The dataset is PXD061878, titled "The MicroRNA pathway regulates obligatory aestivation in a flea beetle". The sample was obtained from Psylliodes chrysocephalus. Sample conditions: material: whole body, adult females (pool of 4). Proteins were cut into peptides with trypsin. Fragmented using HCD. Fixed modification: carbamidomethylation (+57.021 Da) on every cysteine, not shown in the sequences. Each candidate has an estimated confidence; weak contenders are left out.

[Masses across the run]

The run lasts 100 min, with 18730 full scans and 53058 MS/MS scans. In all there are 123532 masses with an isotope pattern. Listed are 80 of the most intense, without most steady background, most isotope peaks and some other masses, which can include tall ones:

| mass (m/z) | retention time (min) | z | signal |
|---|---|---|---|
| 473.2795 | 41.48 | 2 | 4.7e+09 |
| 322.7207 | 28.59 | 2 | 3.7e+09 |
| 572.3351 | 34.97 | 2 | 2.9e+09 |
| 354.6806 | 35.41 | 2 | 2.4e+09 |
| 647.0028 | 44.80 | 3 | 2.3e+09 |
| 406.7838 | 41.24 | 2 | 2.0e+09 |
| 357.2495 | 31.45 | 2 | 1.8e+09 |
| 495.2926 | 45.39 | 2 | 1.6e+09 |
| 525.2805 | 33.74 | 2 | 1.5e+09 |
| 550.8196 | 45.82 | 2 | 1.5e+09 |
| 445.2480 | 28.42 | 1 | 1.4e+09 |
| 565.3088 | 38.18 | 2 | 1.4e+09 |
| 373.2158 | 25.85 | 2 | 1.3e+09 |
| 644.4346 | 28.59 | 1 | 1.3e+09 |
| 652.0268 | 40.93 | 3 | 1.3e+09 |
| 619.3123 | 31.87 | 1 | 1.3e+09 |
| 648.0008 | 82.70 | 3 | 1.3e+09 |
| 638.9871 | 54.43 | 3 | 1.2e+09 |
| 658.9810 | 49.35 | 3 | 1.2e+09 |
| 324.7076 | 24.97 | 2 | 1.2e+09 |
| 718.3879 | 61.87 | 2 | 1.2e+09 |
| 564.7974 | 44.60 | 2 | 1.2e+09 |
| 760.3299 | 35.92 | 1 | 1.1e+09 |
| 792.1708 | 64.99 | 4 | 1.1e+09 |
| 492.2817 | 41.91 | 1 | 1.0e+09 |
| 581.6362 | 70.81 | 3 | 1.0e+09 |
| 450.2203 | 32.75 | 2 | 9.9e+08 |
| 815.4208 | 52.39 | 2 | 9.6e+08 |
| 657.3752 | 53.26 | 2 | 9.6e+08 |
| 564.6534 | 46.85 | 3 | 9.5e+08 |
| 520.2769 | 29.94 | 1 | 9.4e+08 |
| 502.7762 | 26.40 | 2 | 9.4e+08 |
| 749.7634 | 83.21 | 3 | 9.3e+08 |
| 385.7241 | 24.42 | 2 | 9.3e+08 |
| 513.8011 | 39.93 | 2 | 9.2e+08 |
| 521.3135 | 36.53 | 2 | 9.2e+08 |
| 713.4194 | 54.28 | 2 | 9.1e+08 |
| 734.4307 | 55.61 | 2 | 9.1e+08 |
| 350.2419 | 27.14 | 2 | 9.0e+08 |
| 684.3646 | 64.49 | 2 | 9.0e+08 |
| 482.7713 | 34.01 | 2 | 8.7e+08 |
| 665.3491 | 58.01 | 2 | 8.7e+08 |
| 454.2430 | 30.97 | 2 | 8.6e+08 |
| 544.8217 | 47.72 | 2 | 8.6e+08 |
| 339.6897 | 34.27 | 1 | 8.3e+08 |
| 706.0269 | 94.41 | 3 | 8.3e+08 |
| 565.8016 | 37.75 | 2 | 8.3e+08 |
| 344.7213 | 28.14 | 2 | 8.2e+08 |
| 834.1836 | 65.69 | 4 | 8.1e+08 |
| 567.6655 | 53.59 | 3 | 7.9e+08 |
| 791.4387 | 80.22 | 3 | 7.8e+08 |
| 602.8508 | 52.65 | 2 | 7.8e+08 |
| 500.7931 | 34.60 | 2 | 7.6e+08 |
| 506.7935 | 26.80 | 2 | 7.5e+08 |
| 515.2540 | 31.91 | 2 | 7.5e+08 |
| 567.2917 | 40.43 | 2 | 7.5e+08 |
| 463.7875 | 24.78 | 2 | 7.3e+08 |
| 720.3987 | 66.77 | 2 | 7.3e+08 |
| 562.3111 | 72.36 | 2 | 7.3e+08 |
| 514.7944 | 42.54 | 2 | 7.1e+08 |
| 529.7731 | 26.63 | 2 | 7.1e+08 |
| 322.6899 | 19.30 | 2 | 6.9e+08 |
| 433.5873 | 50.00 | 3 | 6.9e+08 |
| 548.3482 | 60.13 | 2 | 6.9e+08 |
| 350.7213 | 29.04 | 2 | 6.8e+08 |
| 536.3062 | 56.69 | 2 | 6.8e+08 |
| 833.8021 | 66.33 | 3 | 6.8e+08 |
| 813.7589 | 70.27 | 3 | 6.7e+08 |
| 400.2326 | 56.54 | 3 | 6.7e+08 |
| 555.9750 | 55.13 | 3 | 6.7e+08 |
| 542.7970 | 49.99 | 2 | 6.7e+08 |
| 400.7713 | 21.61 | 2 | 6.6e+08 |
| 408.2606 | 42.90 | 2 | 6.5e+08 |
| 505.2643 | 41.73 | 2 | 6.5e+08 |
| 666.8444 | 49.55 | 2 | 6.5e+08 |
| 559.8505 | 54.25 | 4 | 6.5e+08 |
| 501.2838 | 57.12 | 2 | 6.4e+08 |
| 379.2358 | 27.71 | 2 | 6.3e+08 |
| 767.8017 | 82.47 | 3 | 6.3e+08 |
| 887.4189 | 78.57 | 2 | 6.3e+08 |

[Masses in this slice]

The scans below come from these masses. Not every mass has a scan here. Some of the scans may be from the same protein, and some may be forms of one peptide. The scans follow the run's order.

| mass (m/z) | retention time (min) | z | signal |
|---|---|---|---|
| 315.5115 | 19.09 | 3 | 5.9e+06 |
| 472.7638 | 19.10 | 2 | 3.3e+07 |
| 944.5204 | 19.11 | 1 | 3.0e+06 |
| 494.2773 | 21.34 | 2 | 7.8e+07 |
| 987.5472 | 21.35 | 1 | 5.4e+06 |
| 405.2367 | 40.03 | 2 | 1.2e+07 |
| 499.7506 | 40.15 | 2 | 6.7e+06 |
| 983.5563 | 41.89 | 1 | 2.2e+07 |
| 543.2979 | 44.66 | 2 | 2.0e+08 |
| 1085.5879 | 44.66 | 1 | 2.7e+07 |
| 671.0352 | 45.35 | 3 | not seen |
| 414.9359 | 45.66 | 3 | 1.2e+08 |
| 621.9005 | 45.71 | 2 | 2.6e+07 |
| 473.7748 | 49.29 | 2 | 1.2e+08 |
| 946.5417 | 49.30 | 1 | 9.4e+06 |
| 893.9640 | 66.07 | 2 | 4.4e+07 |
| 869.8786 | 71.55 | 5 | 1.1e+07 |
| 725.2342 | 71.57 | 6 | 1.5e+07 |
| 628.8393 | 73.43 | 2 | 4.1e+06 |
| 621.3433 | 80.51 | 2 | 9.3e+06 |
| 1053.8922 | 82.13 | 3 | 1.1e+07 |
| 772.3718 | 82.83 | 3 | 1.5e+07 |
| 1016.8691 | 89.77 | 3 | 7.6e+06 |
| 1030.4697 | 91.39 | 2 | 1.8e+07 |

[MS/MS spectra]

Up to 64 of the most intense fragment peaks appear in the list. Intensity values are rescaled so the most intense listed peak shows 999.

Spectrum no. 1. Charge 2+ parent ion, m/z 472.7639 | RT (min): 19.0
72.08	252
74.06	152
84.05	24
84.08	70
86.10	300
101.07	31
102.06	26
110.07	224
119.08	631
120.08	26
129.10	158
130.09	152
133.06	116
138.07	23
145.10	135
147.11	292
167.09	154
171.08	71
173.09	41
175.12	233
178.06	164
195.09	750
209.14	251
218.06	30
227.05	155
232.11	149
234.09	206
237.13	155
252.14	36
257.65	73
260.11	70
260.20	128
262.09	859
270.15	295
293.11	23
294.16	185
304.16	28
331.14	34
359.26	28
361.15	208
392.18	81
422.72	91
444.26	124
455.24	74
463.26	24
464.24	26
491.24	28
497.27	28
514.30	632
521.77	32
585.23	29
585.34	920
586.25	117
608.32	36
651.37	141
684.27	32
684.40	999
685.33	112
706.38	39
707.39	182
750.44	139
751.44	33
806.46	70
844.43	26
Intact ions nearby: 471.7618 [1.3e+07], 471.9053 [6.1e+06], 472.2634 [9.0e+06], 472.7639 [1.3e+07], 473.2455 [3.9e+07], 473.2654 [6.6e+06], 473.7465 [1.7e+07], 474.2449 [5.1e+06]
Best candidate: GHVYEVLK (prob. 0.99)
Annotated peaks: 147.11 is y1, 260.20 is y2, 359.26 is y3, 651.37 is y5, 750.44 is y6, 444.26 is y7++, 195.09 is b2, 294.16 is b3, 685.33 is b6, 129.10 is y1-H2O, 130.09 is y1-NH3, 167.09 is a2, 392.18 is VYE internal, 72.08 is immonium V, 84.05 is immonium E-H2O, 84.08 is immonium K-NH3, 86.10 is immonium L/I, 102.06 is immonium E, 110.07 is immonium H
Probable co-eluting peptide: TCVAPIER [z=2] - 175.12 is y1, 262.09 is b2, 304.16 is y2, 361.15 is b3, 514.30 is y4, 585.34 is y5, 684.40 is y6, 844.43 is y7

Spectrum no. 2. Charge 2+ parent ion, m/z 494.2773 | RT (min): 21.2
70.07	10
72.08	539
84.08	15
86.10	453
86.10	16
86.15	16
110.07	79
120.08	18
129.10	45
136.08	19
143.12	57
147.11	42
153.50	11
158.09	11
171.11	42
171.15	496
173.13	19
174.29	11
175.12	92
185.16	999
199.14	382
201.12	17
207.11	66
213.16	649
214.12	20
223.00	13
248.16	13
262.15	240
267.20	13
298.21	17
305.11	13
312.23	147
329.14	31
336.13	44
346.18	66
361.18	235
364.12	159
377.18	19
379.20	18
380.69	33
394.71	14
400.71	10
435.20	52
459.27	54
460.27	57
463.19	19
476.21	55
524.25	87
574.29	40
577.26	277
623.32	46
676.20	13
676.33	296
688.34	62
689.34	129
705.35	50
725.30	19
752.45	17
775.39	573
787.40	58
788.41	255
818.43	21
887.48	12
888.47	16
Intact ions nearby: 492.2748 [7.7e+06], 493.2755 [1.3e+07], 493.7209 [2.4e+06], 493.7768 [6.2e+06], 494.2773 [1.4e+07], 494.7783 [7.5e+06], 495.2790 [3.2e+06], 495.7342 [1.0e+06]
Best candidate: VIVVTDGER (prob. 0.99)
Annotated peaks: 175.12 is y1, 361.18 is y3, 476.21 is y4, 577.26 is y5, 676.33 is y6, 775.39 is y7, 888.47 is y8, 213.16 is b2, 312.23 is b3, 158.09 is y1-NH3, 185.16 is a2, 171.15 is VV-CO internal, 173.13 is VT-CO internal, 199.14 is VV internal, 201.12 is VT internal, 72.08 is immonium V, 86.10 is immonium L/I

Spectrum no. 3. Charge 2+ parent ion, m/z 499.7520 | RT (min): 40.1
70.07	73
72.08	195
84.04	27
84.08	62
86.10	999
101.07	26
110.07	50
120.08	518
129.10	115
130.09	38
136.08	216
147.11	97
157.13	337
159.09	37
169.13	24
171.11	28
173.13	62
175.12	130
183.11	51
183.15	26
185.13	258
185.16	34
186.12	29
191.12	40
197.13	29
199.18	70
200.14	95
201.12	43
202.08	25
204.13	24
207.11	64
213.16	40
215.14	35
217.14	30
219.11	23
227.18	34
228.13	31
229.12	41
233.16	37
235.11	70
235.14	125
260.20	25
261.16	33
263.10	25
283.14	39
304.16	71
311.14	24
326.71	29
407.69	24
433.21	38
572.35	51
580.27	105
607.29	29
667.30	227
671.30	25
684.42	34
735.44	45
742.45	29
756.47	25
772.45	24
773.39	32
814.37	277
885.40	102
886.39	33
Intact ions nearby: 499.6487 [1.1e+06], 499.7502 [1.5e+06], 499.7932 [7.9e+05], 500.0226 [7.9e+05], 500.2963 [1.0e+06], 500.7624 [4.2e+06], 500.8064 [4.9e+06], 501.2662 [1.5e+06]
Best candidate: LAFSFEER (prob. 0.99)
Annotated peaks: 175.12 is y1, 304.16 is y2, 433.21 is y3, 580.27 is y4, 667.30 is y5, 814.37 is y6, 407.69 is y6++, 185.13 is b2, 157.13 is a2, 191.12 is AF-CO internal, 207.11 is FS-CO internal, 219.11 is AF internal, 235.11 is FS internal, 84.04 is immonium E-H2O, 86.10 is immonium L/I, 120.08 is immonium F

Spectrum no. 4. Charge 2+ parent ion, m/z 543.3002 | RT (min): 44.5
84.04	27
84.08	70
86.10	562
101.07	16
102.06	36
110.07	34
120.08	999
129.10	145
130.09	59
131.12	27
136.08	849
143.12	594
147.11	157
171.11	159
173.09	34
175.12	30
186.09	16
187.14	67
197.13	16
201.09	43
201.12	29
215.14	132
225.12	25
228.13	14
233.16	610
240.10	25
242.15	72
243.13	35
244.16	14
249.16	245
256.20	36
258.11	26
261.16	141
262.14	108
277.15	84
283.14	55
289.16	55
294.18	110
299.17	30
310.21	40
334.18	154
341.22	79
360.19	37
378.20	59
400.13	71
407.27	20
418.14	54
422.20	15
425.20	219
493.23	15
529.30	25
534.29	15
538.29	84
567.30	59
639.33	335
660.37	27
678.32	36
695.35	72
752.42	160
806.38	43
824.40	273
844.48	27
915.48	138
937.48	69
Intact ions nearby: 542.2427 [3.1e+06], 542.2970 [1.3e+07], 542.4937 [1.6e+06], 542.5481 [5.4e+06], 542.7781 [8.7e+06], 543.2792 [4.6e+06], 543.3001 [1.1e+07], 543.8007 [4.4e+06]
Best candidate: GLYITIYDK (prob. 0.99)
Annotated peaks: 147.11 is y1, 262.14 is y2, 425.20 is y3, 538.29 is y4, 639.33 is y5, 752.42 is y6, 915.48 is y7, 171.11 is b2, 334.18 is b3, 129.10 is y1-H2O, 130.09 is y1-NH3, 143.12 is a2, 534.29 is prec-H2O++, 187.14 is IT-CO internal, 197.13 is IT-H2O internal, 215.14 is IT internal, 249.16 is LY-CO internal, 277.15 is LY internal, 360.19 is YIT-H2O internal, 378.20 is YIT internal, 493.23 is TIYD internal, 84.08 is immonium K-NH3, 86.10 is immonium L/I, 136.08 is immonium Y

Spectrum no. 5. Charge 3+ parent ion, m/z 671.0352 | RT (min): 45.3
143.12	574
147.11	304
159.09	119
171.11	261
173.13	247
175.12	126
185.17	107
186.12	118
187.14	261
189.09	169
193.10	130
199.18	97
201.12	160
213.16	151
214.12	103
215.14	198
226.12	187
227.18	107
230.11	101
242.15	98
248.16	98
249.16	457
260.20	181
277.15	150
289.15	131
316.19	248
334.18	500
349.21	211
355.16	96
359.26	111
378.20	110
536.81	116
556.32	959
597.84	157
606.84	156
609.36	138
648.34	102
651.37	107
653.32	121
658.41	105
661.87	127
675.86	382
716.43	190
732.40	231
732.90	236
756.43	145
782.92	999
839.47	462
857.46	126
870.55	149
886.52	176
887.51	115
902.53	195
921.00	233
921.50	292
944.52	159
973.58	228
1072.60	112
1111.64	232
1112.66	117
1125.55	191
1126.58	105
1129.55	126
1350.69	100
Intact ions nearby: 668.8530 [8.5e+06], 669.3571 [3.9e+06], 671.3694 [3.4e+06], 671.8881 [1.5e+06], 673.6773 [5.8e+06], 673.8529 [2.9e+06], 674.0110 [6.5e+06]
Compared with scan 4, this peptide measures about 925.50 Da heavier. Shared peaks include scan 4's b2, b3 and y1. Moved by the same mass: that scan's y3 to 1350.69 (y11 here).
Best candidate: GLYITIYDKGHVYEVLK (prob. 0.99)
Annotated peaks: 147.11 is y1, 260.20 is y2, 359.26 is y3, 651.37 is y5, 944.52 is y8, 1072.60 is y9, 536.81 is y9++, 1350.69 is y11, 675.86 is y11++, 732.40 is y12++, 782.92 is y13++, 839.47 is y14++, 921.00 is y15++, 171.11 is b2, 334.18 is b3, 143.12 is a2, 378.20 is YIT internal, 732.90 is y12++ 13C, 921.50 is y15++ 13C

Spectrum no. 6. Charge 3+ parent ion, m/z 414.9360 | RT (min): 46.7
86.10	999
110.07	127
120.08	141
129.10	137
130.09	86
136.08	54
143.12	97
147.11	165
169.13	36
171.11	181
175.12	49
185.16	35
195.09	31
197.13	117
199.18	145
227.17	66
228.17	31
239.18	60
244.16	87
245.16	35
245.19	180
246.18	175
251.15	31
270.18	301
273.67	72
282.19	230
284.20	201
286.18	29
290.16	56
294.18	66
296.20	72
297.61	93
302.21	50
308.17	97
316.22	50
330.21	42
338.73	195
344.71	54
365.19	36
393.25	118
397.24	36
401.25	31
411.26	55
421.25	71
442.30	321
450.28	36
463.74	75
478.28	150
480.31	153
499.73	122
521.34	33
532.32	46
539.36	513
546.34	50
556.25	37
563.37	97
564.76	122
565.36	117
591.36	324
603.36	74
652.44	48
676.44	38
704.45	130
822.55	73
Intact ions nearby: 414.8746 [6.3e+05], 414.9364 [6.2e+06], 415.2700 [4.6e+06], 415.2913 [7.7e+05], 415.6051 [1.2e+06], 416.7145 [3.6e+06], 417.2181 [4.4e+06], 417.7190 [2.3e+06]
Best candidate: LGIHGLLPPVVK (prob. 0.99)
Annotated peaks: 147.11 is y1, 246.18 is y2, 442.30 is y4, 539.36 is y5, 270.18 is y5++, 652.44 is y6, 822.55 is y8, 480.31 is y9++, 565.36 is y11++, 171.11 is b2, 284.20 is b3, 421.25 is b4, 478.28 is b5, 591.36 is b6, 704.45 is b7, 401.25 is b8++, 129.10 is y1-H2O, 130.09 is y1-NH3, 228.17 is y2-H2O, 143.12 is a2, 450.28 is a5, 563.37 is a6, 169.13 is PV-CO internal, 195.09 is HG internal, 197.13 is PV internal, 199.18 is LL-CO internal, 227.17 is LL internal, 251.15 is IH internal, 294.18 is PPV internal, 296.20 is PVV internal, 308.17 is GIH internal, 365.19 is GIHG internal, 393.25 is PPVV internal, 86.10 is immonium L/I, 110.07 is immonium H

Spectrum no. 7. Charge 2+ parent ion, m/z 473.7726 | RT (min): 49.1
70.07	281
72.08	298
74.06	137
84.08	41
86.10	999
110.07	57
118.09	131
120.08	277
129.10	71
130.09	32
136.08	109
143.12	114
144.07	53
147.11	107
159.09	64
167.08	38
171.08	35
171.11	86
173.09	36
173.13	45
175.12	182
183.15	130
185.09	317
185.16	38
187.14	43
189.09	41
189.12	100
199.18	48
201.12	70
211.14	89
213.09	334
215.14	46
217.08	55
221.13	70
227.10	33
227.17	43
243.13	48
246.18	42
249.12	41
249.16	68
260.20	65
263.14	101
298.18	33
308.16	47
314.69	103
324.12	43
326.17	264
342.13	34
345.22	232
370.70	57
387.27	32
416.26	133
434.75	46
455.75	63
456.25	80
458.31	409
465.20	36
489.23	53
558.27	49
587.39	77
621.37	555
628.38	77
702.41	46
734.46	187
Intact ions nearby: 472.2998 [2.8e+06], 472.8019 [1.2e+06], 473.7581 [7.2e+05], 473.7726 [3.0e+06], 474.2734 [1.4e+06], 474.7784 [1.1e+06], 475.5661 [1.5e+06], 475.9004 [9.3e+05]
Best candidate: DPLYIGLR (prob. 0.99)
Annotated peaks: 175.12 is y1, 345.22 is y3, 458.31 is y4, 621.37 is y5, 734.46 is y6, 416.26 is y7++, 213.09 is b2, 326.17 is b3, 489.23 is b4, 308.16 is b3-H2O, 185.09 is a2, 298.18 is a3, 143.12 is IG-CO internal, 171.11 is IG internal, 183.15 is PL-CO internal, 211.14 is PL internal, 70.07 is immonium P, 86.10 is immonium L/I, 136.08 is immonium Y

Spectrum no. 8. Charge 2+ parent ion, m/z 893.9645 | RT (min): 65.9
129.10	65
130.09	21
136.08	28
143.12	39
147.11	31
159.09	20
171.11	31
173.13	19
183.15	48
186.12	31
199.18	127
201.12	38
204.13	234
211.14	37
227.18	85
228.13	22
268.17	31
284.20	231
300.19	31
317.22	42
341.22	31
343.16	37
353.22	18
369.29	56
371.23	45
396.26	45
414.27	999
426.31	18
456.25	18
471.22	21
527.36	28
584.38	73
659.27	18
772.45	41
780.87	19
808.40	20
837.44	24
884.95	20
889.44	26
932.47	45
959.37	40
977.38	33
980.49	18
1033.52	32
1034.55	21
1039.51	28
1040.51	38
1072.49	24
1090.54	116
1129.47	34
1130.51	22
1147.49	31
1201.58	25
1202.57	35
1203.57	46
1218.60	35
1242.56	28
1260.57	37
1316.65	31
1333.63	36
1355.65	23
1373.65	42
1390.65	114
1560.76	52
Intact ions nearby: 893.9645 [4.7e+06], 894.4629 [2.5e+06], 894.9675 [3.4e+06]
Best candidate: ILGLGDQGTCGMGIPIGK (prob. 0.99)
Annotated peaks: 147.11 is y1, 204.13 is y2, 317.22 is y3, 414.27 is y4, 527.36 is y5, 584.38 is y6, 772.45 is y8, 932.47 is y9, 1033.52 is y10, 1090.54 is y11, 1218.60 is y12, 1333.63 is y13, 1390.65 is y14, 1560.76 is y16, 780.87 is y16++, 227.18 is b2, 284.20 is b3, 1203.57 is b12, 1260.57 is b13, 1373.65 is b14, 129.10 is y1-H2O, 130.09 is y1-NH3, 186.12 is y2-H2O, 300.19 is y3-NH3, 396.26 is y4-H2O, 1201.58 is y12-NH3, 1242.56 is b13-H2O, 1355.65 is b14-H2O, 199.18 is a2, 884.95 is prec-H2O++, 143.12 is LG-CO internal, 171.11 is LG internal, 183.15 is IP-CO internal, 211.14 is IP internal, 228.13 is GLG internal, 268.17 is GIP internal, 341.22 is LGLG internal, 343.16 is GLGD internal, 1202.57 is y12-NH3 13C

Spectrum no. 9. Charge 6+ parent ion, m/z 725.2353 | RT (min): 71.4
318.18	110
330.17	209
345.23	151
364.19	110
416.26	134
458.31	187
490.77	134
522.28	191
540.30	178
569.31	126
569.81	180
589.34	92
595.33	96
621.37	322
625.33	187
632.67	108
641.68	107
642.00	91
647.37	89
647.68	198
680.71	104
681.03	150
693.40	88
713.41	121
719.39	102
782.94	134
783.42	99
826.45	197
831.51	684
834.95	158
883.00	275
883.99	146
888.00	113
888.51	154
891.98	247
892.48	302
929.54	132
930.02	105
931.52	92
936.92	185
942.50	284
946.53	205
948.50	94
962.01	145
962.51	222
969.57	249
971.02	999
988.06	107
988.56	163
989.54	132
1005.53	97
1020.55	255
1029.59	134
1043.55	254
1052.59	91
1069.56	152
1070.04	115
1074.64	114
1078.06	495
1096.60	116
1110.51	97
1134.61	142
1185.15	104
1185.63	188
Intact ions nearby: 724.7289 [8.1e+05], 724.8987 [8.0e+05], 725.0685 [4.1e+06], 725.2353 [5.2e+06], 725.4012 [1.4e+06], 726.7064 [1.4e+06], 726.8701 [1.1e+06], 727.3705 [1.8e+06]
Best candidate: LSLYVALAGIKPHQCLPITIDVGTNNETHLKDPLYIGLR at M+3 (prob. 0.99)
Annotated peaks: 345.23 is y3, 458.31 is y4, 621.37 is y5, 416.26 is y7++, 946.53 is y8, 1074.64 is y9, 713.41 is y12++, 834.95 is y14++, 891.98 is y15++, 942.50 is y16++, 971.02 is y17++, 647.68 is y17+++, 1020.55 is y18++, 680.71 is y18+++, 1078.06 is y19++, 1134.61 is y20++, 1185.15 is y21++, 647.37 is b6, 831.51 is b8, 888.51 is b9, 826.45 is b15++, 883.00 is b16++, 931.52 is b17++, 988.06 is b18++, 892.48 is b25+++, 962.01 is y17-H2O++, 962.51 is y17-NH3++, 1069.56 is y19-NH3++, 1029.59 is b19-H2O++, 330.17 is TID internal, 364.19 is SLY internal, 540.30 is PITID internal, 681.03 is y18+++ 13C, 988.56 is b18++ 13C

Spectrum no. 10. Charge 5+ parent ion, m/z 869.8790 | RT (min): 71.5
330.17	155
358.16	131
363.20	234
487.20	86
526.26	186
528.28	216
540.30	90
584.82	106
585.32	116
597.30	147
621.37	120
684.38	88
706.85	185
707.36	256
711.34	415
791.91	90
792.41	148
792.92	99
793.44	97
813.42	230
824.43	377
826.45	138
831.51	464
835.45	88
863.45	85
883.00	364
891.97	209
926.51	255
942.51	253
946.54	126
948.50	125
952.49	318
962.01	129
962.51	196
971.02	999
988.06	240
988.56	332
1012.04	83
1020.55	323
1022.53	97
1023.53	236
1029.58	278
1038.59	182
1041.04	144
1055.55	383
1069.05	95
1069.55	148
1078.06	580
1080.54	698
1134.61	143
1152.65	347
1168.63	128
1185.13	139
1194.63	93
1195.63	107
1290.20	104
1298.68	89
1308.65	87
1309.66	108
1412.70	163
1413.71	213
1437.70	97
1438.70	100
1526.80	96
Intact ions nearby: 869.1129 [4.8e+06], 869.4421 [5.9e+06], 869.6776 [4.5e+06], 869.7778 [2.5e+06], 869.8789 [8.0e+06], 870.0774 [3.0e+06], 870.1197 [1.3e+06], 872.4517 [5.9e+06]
Best candidate: LSLYVALAGIKPHQCLPITIDVGTNNETHLKDPLYIGLR at M+2 (prob. 0.90)
Annotated peaks: 621.37 is y5, 946.54 is y8, 891.97 is y15++, 942.51 is y16++, 971.02 is y17++, 1020.55 is y18++, 1078.06 is y19++, 1134.61 is y20++, 1185.13 is y21++, 1290.20 is y23++, 831.51 is b8, 826.45 is b15++, 883.00 is b16++, 988.06 is b18++, 1038.59 is b19++, 1152.65 is b21++, 962.01 is y17-H2O++, 962.51 is y17-NH3++, 1012.04 is y18-NH3++, 1069.05 is y19-H2O++, 1069.55 is y19-NH3++, 1029.58 is b19-H2O++, 330.17 is TID internal, 540.30 is PITID internal, 988.56 is b18++ 13C

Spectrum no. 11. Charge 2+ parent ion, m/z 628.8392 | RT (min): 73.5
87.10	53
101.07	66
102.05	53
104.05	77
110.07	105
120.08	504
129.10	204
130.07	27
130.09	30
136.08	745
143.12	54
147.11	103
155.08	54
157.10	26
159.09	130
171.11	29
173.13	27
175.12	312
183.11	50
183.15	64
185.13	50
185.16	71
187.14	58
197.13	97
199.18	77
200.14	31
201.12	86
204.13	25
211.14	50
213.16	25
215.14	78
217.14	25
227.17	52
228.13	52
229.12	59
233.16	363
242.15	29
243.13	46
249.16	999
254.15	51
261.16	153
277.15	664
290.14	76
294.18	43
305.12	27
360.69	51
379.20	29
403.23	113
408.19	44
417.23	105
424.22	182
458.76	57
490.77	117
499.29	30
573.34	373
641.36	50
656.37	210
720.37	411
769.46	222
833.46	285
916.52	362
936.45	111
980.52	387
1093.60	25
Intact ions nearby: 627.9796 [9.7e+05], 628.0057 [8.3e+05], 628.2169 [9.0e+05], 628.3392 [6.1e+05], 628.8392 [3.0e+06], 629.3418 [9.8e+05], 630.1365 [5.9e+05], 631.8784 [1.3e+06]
Best candidate: YLFLM[Oxidation]GLLDR (prob. 0.99)
Annotated peaks: 175.12 is y1, 290.14 is y2, 403.23 is y3, 573.34 is y5, 720.37 is y6, 360.69 is y6++, 833.46 is y7, 417.23 is y7++, 980.52 is y8, 490.77 is y8++, 1093.60 is y9, 277.15 is b2, 424.22 is b3, 499.29 is y4-NH3, 656.37 is y6-CH4SO, 769.46 is y7-CH4SO, 916.52 is y8-CH4SO, 458.76 is y8-CH4SO++, 249.16 is a2, 143.12 is GL-CO internal, 171.11 is GL internal, 199.18 is LL-CO internal, 201.12 is LD-CO internal, 227.17 is LL internal, 229.12 is LD internal, 233.16 is LF-CO internal, 261.16 is LF internal, 104.05 is immonium M, 120.08 is immonium F, 136.08 is immonium Y

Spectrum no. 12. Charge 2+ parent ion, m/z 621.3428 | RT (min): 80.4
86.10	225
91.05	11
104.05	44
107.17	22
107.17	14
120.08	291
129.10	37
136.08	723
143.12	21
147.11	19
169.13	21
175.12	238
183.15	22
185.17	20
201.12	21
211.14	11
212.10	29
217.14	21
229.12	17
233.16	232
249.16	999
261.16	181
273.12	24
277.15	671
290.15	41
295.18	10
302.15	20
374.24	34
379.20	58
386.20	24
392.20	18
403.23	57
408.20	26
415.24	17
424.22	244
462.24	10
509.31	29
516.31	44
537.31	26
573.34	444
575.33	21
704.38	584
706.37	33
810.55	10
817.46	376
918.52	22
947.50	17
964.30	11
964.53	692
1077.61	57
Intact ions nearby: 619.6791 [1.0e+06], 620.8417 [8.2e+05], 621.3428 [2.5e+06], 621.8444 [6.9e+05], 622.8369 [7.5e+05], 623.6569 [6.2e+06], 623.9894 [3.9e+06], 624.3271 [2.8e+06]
Best candidate: YLFLMGLLDR at M+1 (prob. 0.99)
Annotated peaks: 175.12 is y1, 290.15 is y2, 403.23 is y3, 516.31 is y4, 573.34 is y5, 704.38 is y6, 817.46 is y7, 964.53 is y8, 1077.61 is y9, 277.15 is b2, 424.22 is b3, 537.31 is b4, 273.12 is y2-NH3, 386.20 is y3-NH3, 947.50 is y8-NH3, 249.16 is a2, 509.31 is a4, 201.12 is LD-CO internal, 229.12 is LD internal, 233.16 is LF-CO internal, 261.16 is LF internal, 302.15 is LMG internal, 374.24 is LFL internal, 392.20 is FLM internal, 415.24 is LMGL internal, 86.10 is immonium L/I, 104.05 is immonium M, 120.08 is immonium F, 136.08 is immonium Y

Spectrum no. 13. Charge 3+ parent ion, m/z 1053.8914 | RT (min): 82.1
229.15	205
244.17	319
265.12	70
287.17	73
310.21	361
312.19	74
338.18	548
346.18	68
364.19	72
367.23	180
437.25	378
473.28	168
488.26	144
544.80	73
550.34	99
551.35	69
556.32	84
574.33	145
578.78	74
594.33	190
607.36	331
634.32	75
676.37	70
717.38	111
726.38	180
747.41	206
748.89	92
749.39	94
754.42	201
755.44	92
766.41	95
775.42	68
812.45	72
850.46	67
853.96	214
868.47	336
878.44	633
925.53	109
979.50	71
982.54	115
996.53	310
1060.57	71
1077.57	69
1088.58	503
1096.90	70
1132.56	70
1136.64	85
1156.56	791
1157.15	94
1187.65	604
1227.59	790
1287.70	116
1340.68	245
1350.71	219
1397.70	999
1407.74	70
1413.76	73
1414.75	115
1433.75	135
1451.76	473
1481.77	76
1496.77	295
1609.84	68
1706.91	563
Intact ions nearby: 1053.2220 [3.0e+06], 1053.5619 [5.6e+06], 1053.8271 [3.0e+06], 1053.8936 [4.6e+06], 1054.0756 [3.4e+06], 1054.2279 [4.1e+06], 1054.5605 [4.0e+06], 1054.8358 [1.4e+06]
Best candidate: KYVQDIMPIVYTPIVGLACQNFGLVYR at M+2 (prob. 0.99)
Annotated peaks: 338.18 is y2, 437.25 is y3, 550.34 is y4, 607.36 is y5, 754.42 is y6, 868.47 is y7, 996.53 is y8, 1156.56 is y9, 578.78 is y9++, 1227.59 is y10, 1340.68 is y11, 1397.70 is y12, 1496.77 is y13, 748.89 is y13++, 1609.84 is y14, 1706.91 is y15, 853.96 is y15++, 1433.75 is y25++, 634.32 is b5, 747.41 is b6, 878.44 is b7, 488.26 is b8++, 1088.58 is b9, 544.80 is b9++, 1187.65 is b10, 594.33 is b10++, 1350.71 is b11, 1451.76 is b12, 726.38 is b12++, 979.50 is y8-NH3, 717.38 is b12-H2O++, 265.12 is YT internal, 310.21 is PIV internal, 312.19 is TPI internal, 367.23 is PIVG internal, 473.28 is PIVY internal, 551.35 is PIVGLA internal, 574.33 is PIVYT internal, 749.39 is y13++ 13C

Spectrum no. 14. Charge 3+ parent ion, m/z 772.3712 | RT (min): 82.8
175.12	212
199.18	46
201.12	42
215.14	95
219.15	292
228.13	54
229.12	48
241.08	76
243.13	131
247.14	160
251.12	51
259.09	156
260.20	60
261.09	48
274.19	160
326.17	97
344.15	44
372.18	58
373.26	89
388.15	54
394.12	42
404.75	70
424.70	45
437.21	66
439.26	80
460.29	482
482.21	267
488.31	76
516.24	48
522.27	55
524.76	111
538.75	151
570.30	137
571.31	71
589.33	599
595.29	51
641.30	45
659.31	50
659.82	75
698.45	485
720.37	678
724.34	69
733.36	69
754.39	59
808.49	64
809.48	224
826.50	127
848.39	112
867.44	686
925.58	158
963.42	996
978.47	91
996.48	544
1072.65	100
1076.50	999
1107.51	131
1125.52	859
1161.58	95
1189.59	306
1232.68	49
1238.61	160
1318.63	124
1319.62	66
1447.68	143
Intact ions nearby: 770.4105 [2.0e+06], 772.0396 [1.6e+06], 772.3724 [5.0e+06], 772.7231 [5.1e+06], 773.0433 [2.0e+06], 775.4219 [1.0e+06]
Best candidate: VRGQEYDDLIEEFMESVVR at M+1 (prob. 0.99)
Annotated peaks: 175.12 is y1, 274.19 is y2, 373.26 is y3, 460.29 is y4, 589.33 is y5, 720.37 is y6, 867.44 is y7, 996.48 is y8, 1125.52 is y9, 1238.61 is y10, 570.30 is b5, 733.36 is b6, 848.39 is b7, 424.70 is b7++, 963.42 is b8, 482.21 is b8++, 1076.50 is b9, 538.75 is b9++, 1189.59 is b10, 595.29 is b10++, 1318.63 is b11, 659.82 is b11++, 1447.68 is b12, 724.34 is b12++, 978.47 is y8-H2O, 1107.51 is y9-H2O, 1161.58 is a10, 201.12 is DL-CO internal, 215.14 is IE-CO internal, 229.12 is DL internal, 241.08 is EE-H2O internal, 243.13 is IE internal, 259.09 is EE internal, 261.09 is ME internal, 344.15 is DDL internal, 372.18 is IEE internal, 394.12 is YDD internal

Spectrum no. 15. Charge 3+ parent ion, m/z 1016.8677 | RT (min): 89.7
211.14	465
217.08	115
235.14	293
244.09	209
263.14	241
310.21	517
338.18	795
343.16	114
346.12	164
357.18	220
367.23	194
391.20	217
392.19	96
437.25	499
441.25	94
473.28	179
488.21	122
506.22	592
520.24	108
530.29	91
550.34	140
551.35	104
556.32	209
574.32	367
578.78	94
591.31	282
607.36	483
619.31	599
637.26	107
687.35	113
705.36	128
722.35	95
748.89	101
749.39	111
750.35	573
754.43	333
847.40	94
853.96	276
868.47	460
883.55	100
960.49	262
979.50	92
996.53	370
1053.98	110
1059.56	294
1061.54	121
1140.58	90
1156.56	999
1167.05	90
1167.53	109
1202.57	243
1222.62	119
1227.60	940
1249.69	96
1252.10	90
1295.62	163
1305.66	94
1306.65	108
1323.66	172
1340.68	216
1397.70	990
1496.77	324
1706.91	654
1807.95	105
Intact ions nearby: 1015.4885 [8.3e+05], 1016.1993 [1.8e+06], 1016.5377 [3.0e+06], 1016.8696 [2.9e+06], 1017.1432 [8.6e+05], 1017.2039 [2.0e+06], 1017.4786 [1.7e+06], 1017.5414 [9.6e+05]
Best candidate: YVQDIMPIVYTP[Oxidation]IVGLACQNFGLVYR at M+3 (prob. 0.90)
Annotated peaks: 338.18 is y2, 437.25 is y3, 550.34 is y4, 607.36 is y5, 754.43 is y6, 868.47 is y7, 996.53 is y8, 1156.56 is y9, 578.78 is y9++, 1227.60 is y10, 1340.68 is y11, 1397.70 is y12, 1496.77 is y13, 748.89 is y13++, 263.14 is b2, 391.20 is b3, 506.22 is b4, 619.31 is b5, 750.35 is b6, 847.40 is b7, 960.49 is b8, 1059.56 is b9, 1222.62 is b10, 1323.66 is b11, 979.50 is y8-NH3, 488.21 is b4-H2O, 1305.66 is b11-H2O, 235.14 is a2, 591.31 is a5, 722.35 is a6, 211.14 is PI internal, 244.09 is QD internal, 310.21 is PIV internal, 357.18 is QDI internal, 441.25 is MPIV internal, 473.28 is PIVY internal, 574.32 is PIVYT internal, 749.39 is y13++ 13C, 1306.65 is b11-H2O 13C

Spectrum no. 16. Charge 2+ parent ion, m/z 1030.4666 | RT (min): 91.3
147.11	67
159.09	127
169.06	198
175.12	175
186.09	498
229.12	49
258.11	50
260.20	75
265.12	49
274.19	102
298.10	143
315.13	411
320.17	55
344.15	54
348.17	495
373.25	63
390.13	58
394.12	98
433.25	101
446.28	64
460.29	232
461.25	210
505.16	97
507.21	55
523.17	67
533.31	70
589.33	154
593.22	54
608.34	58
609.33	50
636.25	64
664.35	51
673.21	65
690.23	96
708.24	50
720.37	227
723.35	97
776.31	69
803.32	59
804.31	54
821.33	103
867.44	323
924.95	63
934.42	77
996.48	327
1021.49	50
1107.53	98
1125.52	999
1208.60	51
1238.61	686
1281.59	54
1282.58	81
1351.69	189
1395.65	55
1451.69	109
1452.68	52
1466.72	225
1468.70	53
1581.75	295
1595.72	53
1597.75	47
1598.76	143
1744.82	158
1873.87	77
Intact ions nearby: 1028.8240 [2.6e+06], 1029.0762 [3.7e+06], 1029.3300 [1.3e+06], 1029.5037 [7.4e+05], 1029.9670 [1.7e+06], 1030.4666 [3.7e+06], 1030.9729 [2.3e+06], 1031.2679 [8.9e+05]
Best candidate: GQEYDDLIEEFMESVVR at M+1 (prob. 0.99)
Annotated peaks: 175.12 is y1, 274.19 is y2, 373.25 is y3, 460.29 is y4, 589.33 is y5, 720.37 is y6, 867.44 is y7, 996.48 is y8, 1125.52 is y9, 1238.61 is y10, 1351.69 is y11, 1466.72 is y12, 1581.75 is y13, 1744.82 is y14, 186.09 is b2, 315.13 is b3, 593.22 is b5, 708.24 is b6, 821.33 is b7, 934.42 is b8, 169.06 is b2-NH3, 298.10 is b3-NH3, 690.23 is b6-H2O, 803.32 is b7-H2O, 804.31 is b7-NH3, 229.12 is DL internal, 258.11 is QE internal, 344.15 is DDL internal, 394.12 is YDD internal, 507.21 is YDDL internal, 523.17 is EYDD internal

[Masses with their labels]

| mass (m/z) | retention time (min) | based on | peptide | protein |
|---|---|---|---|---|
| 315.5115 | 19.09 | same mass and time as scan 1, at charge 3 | GHVYEVLK | Malic enzyme (A0A9P0CJJ4) |
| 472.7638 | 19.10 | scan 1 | GHVYEVLK | Malic enzyme (A0A9P0CJJ4) |
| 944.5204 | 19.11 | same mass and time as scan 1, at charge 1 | GHVYEVLK | Malic enzyme (A0A9P0CJJ4) |
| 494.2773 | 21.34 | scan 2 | VIVVTDGER | Malic enzyme (A0A9P0CJJ4) |
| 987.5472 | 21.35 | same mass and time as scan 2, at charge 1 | VIVVTDGER | Malic enzyme (A0A9P0CJJ4) |
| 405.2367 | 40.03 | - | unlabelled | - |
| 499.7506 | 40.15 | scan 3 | LAFSFEER | Malic enzyme (A0A9P0CJJ4) |
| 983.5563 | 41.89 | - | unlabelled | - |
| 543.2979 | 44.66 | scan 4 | GLYITIYDK | Malic enzyme (A0A9P0CJJ4) |
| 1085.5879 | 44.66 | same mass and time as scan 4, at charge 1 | GLYITIYDK | Malic enzyme (A0A9P0CJJ4) |
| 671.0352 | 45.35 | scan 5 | GLYITIYDKGHVYEVLK | Malic enzyme (A0A9P0CJJ4) |
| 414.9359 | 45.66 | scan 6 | LGIHGLLPPVVK | Malic enzyme (A0A9P0CJJ4) |
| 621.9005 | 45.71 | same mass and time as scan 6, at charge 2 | LGIHGLLPPVVK | Malic enzyme (A0A9P0CJJ4) |
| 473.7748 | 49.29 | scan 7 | DPLYIGLR | Malic enzyme (A0A9P0CJJ4) |
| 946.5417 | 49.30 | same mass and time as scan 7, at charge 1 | DPLYIGLR | Malic enzyme (A0A9P0CJJ4) |
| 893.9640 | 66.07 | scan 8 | ILGLGDQGTCGMGIPIGK | Malic enzyme (A0A9P0CJJ4) |
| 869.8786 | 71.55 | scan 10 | LSLYVALAGIKPHQCLPITIDVGTNNETHLKDPLYIGLR at M+2 | Malic enzyme (A0A9P0CJJ4) |
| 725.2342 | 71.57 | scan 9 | LSLYVALAGIKPHQCLPITIDVGTNNETHLKDPLYIGLR at M+3 | Malic enzyme (A0A9P0CJJ4) |
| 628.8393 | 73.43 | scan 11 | YLFLM[Oxidation]GLLDR | Malic enzyme (A0A9P0CJJ4) |
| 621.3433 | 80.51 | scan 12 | YLFLMGLLDR at M+1 | Malic enzyme (A0A9P0CJJ4) |
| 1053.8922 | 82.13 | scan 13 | KYVQDIMPIVYTPIVGLACQNFGLVYR at M+2 | Malic enzyme (A0A9P0CJJ4) |
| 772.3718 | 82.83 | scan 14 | VRGQEYDDLIEEFMESVVR at M+1 | Malic enzyme (A0A9P0CJJ4) |
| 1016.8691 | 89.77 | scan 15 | YVQDIMPIVYTP[Oxidation]IVGLACQNFGLVYR at M+3 | Malic enzyme (A0A9P0CJJ4) |
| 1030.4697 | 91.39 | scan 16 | GQEYDDLIEEFMESVVR at M+1 | Malic enzyme (A0A9P0CJJ4) |

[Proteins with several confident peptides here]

- Scans 1, 2, 3, 4, 5, 6, 7, 8, 9, 10, 11, 12, 13, 14, 15 and 16: 14 peptides of Malic enzyme (PSYICH_LOCUS2304, A0A9P0CJJ4). These scans cover residues 98-105, 108-119, 142-151, 162-188, 192-208, 217-282 and 286-304 of its 633 residues.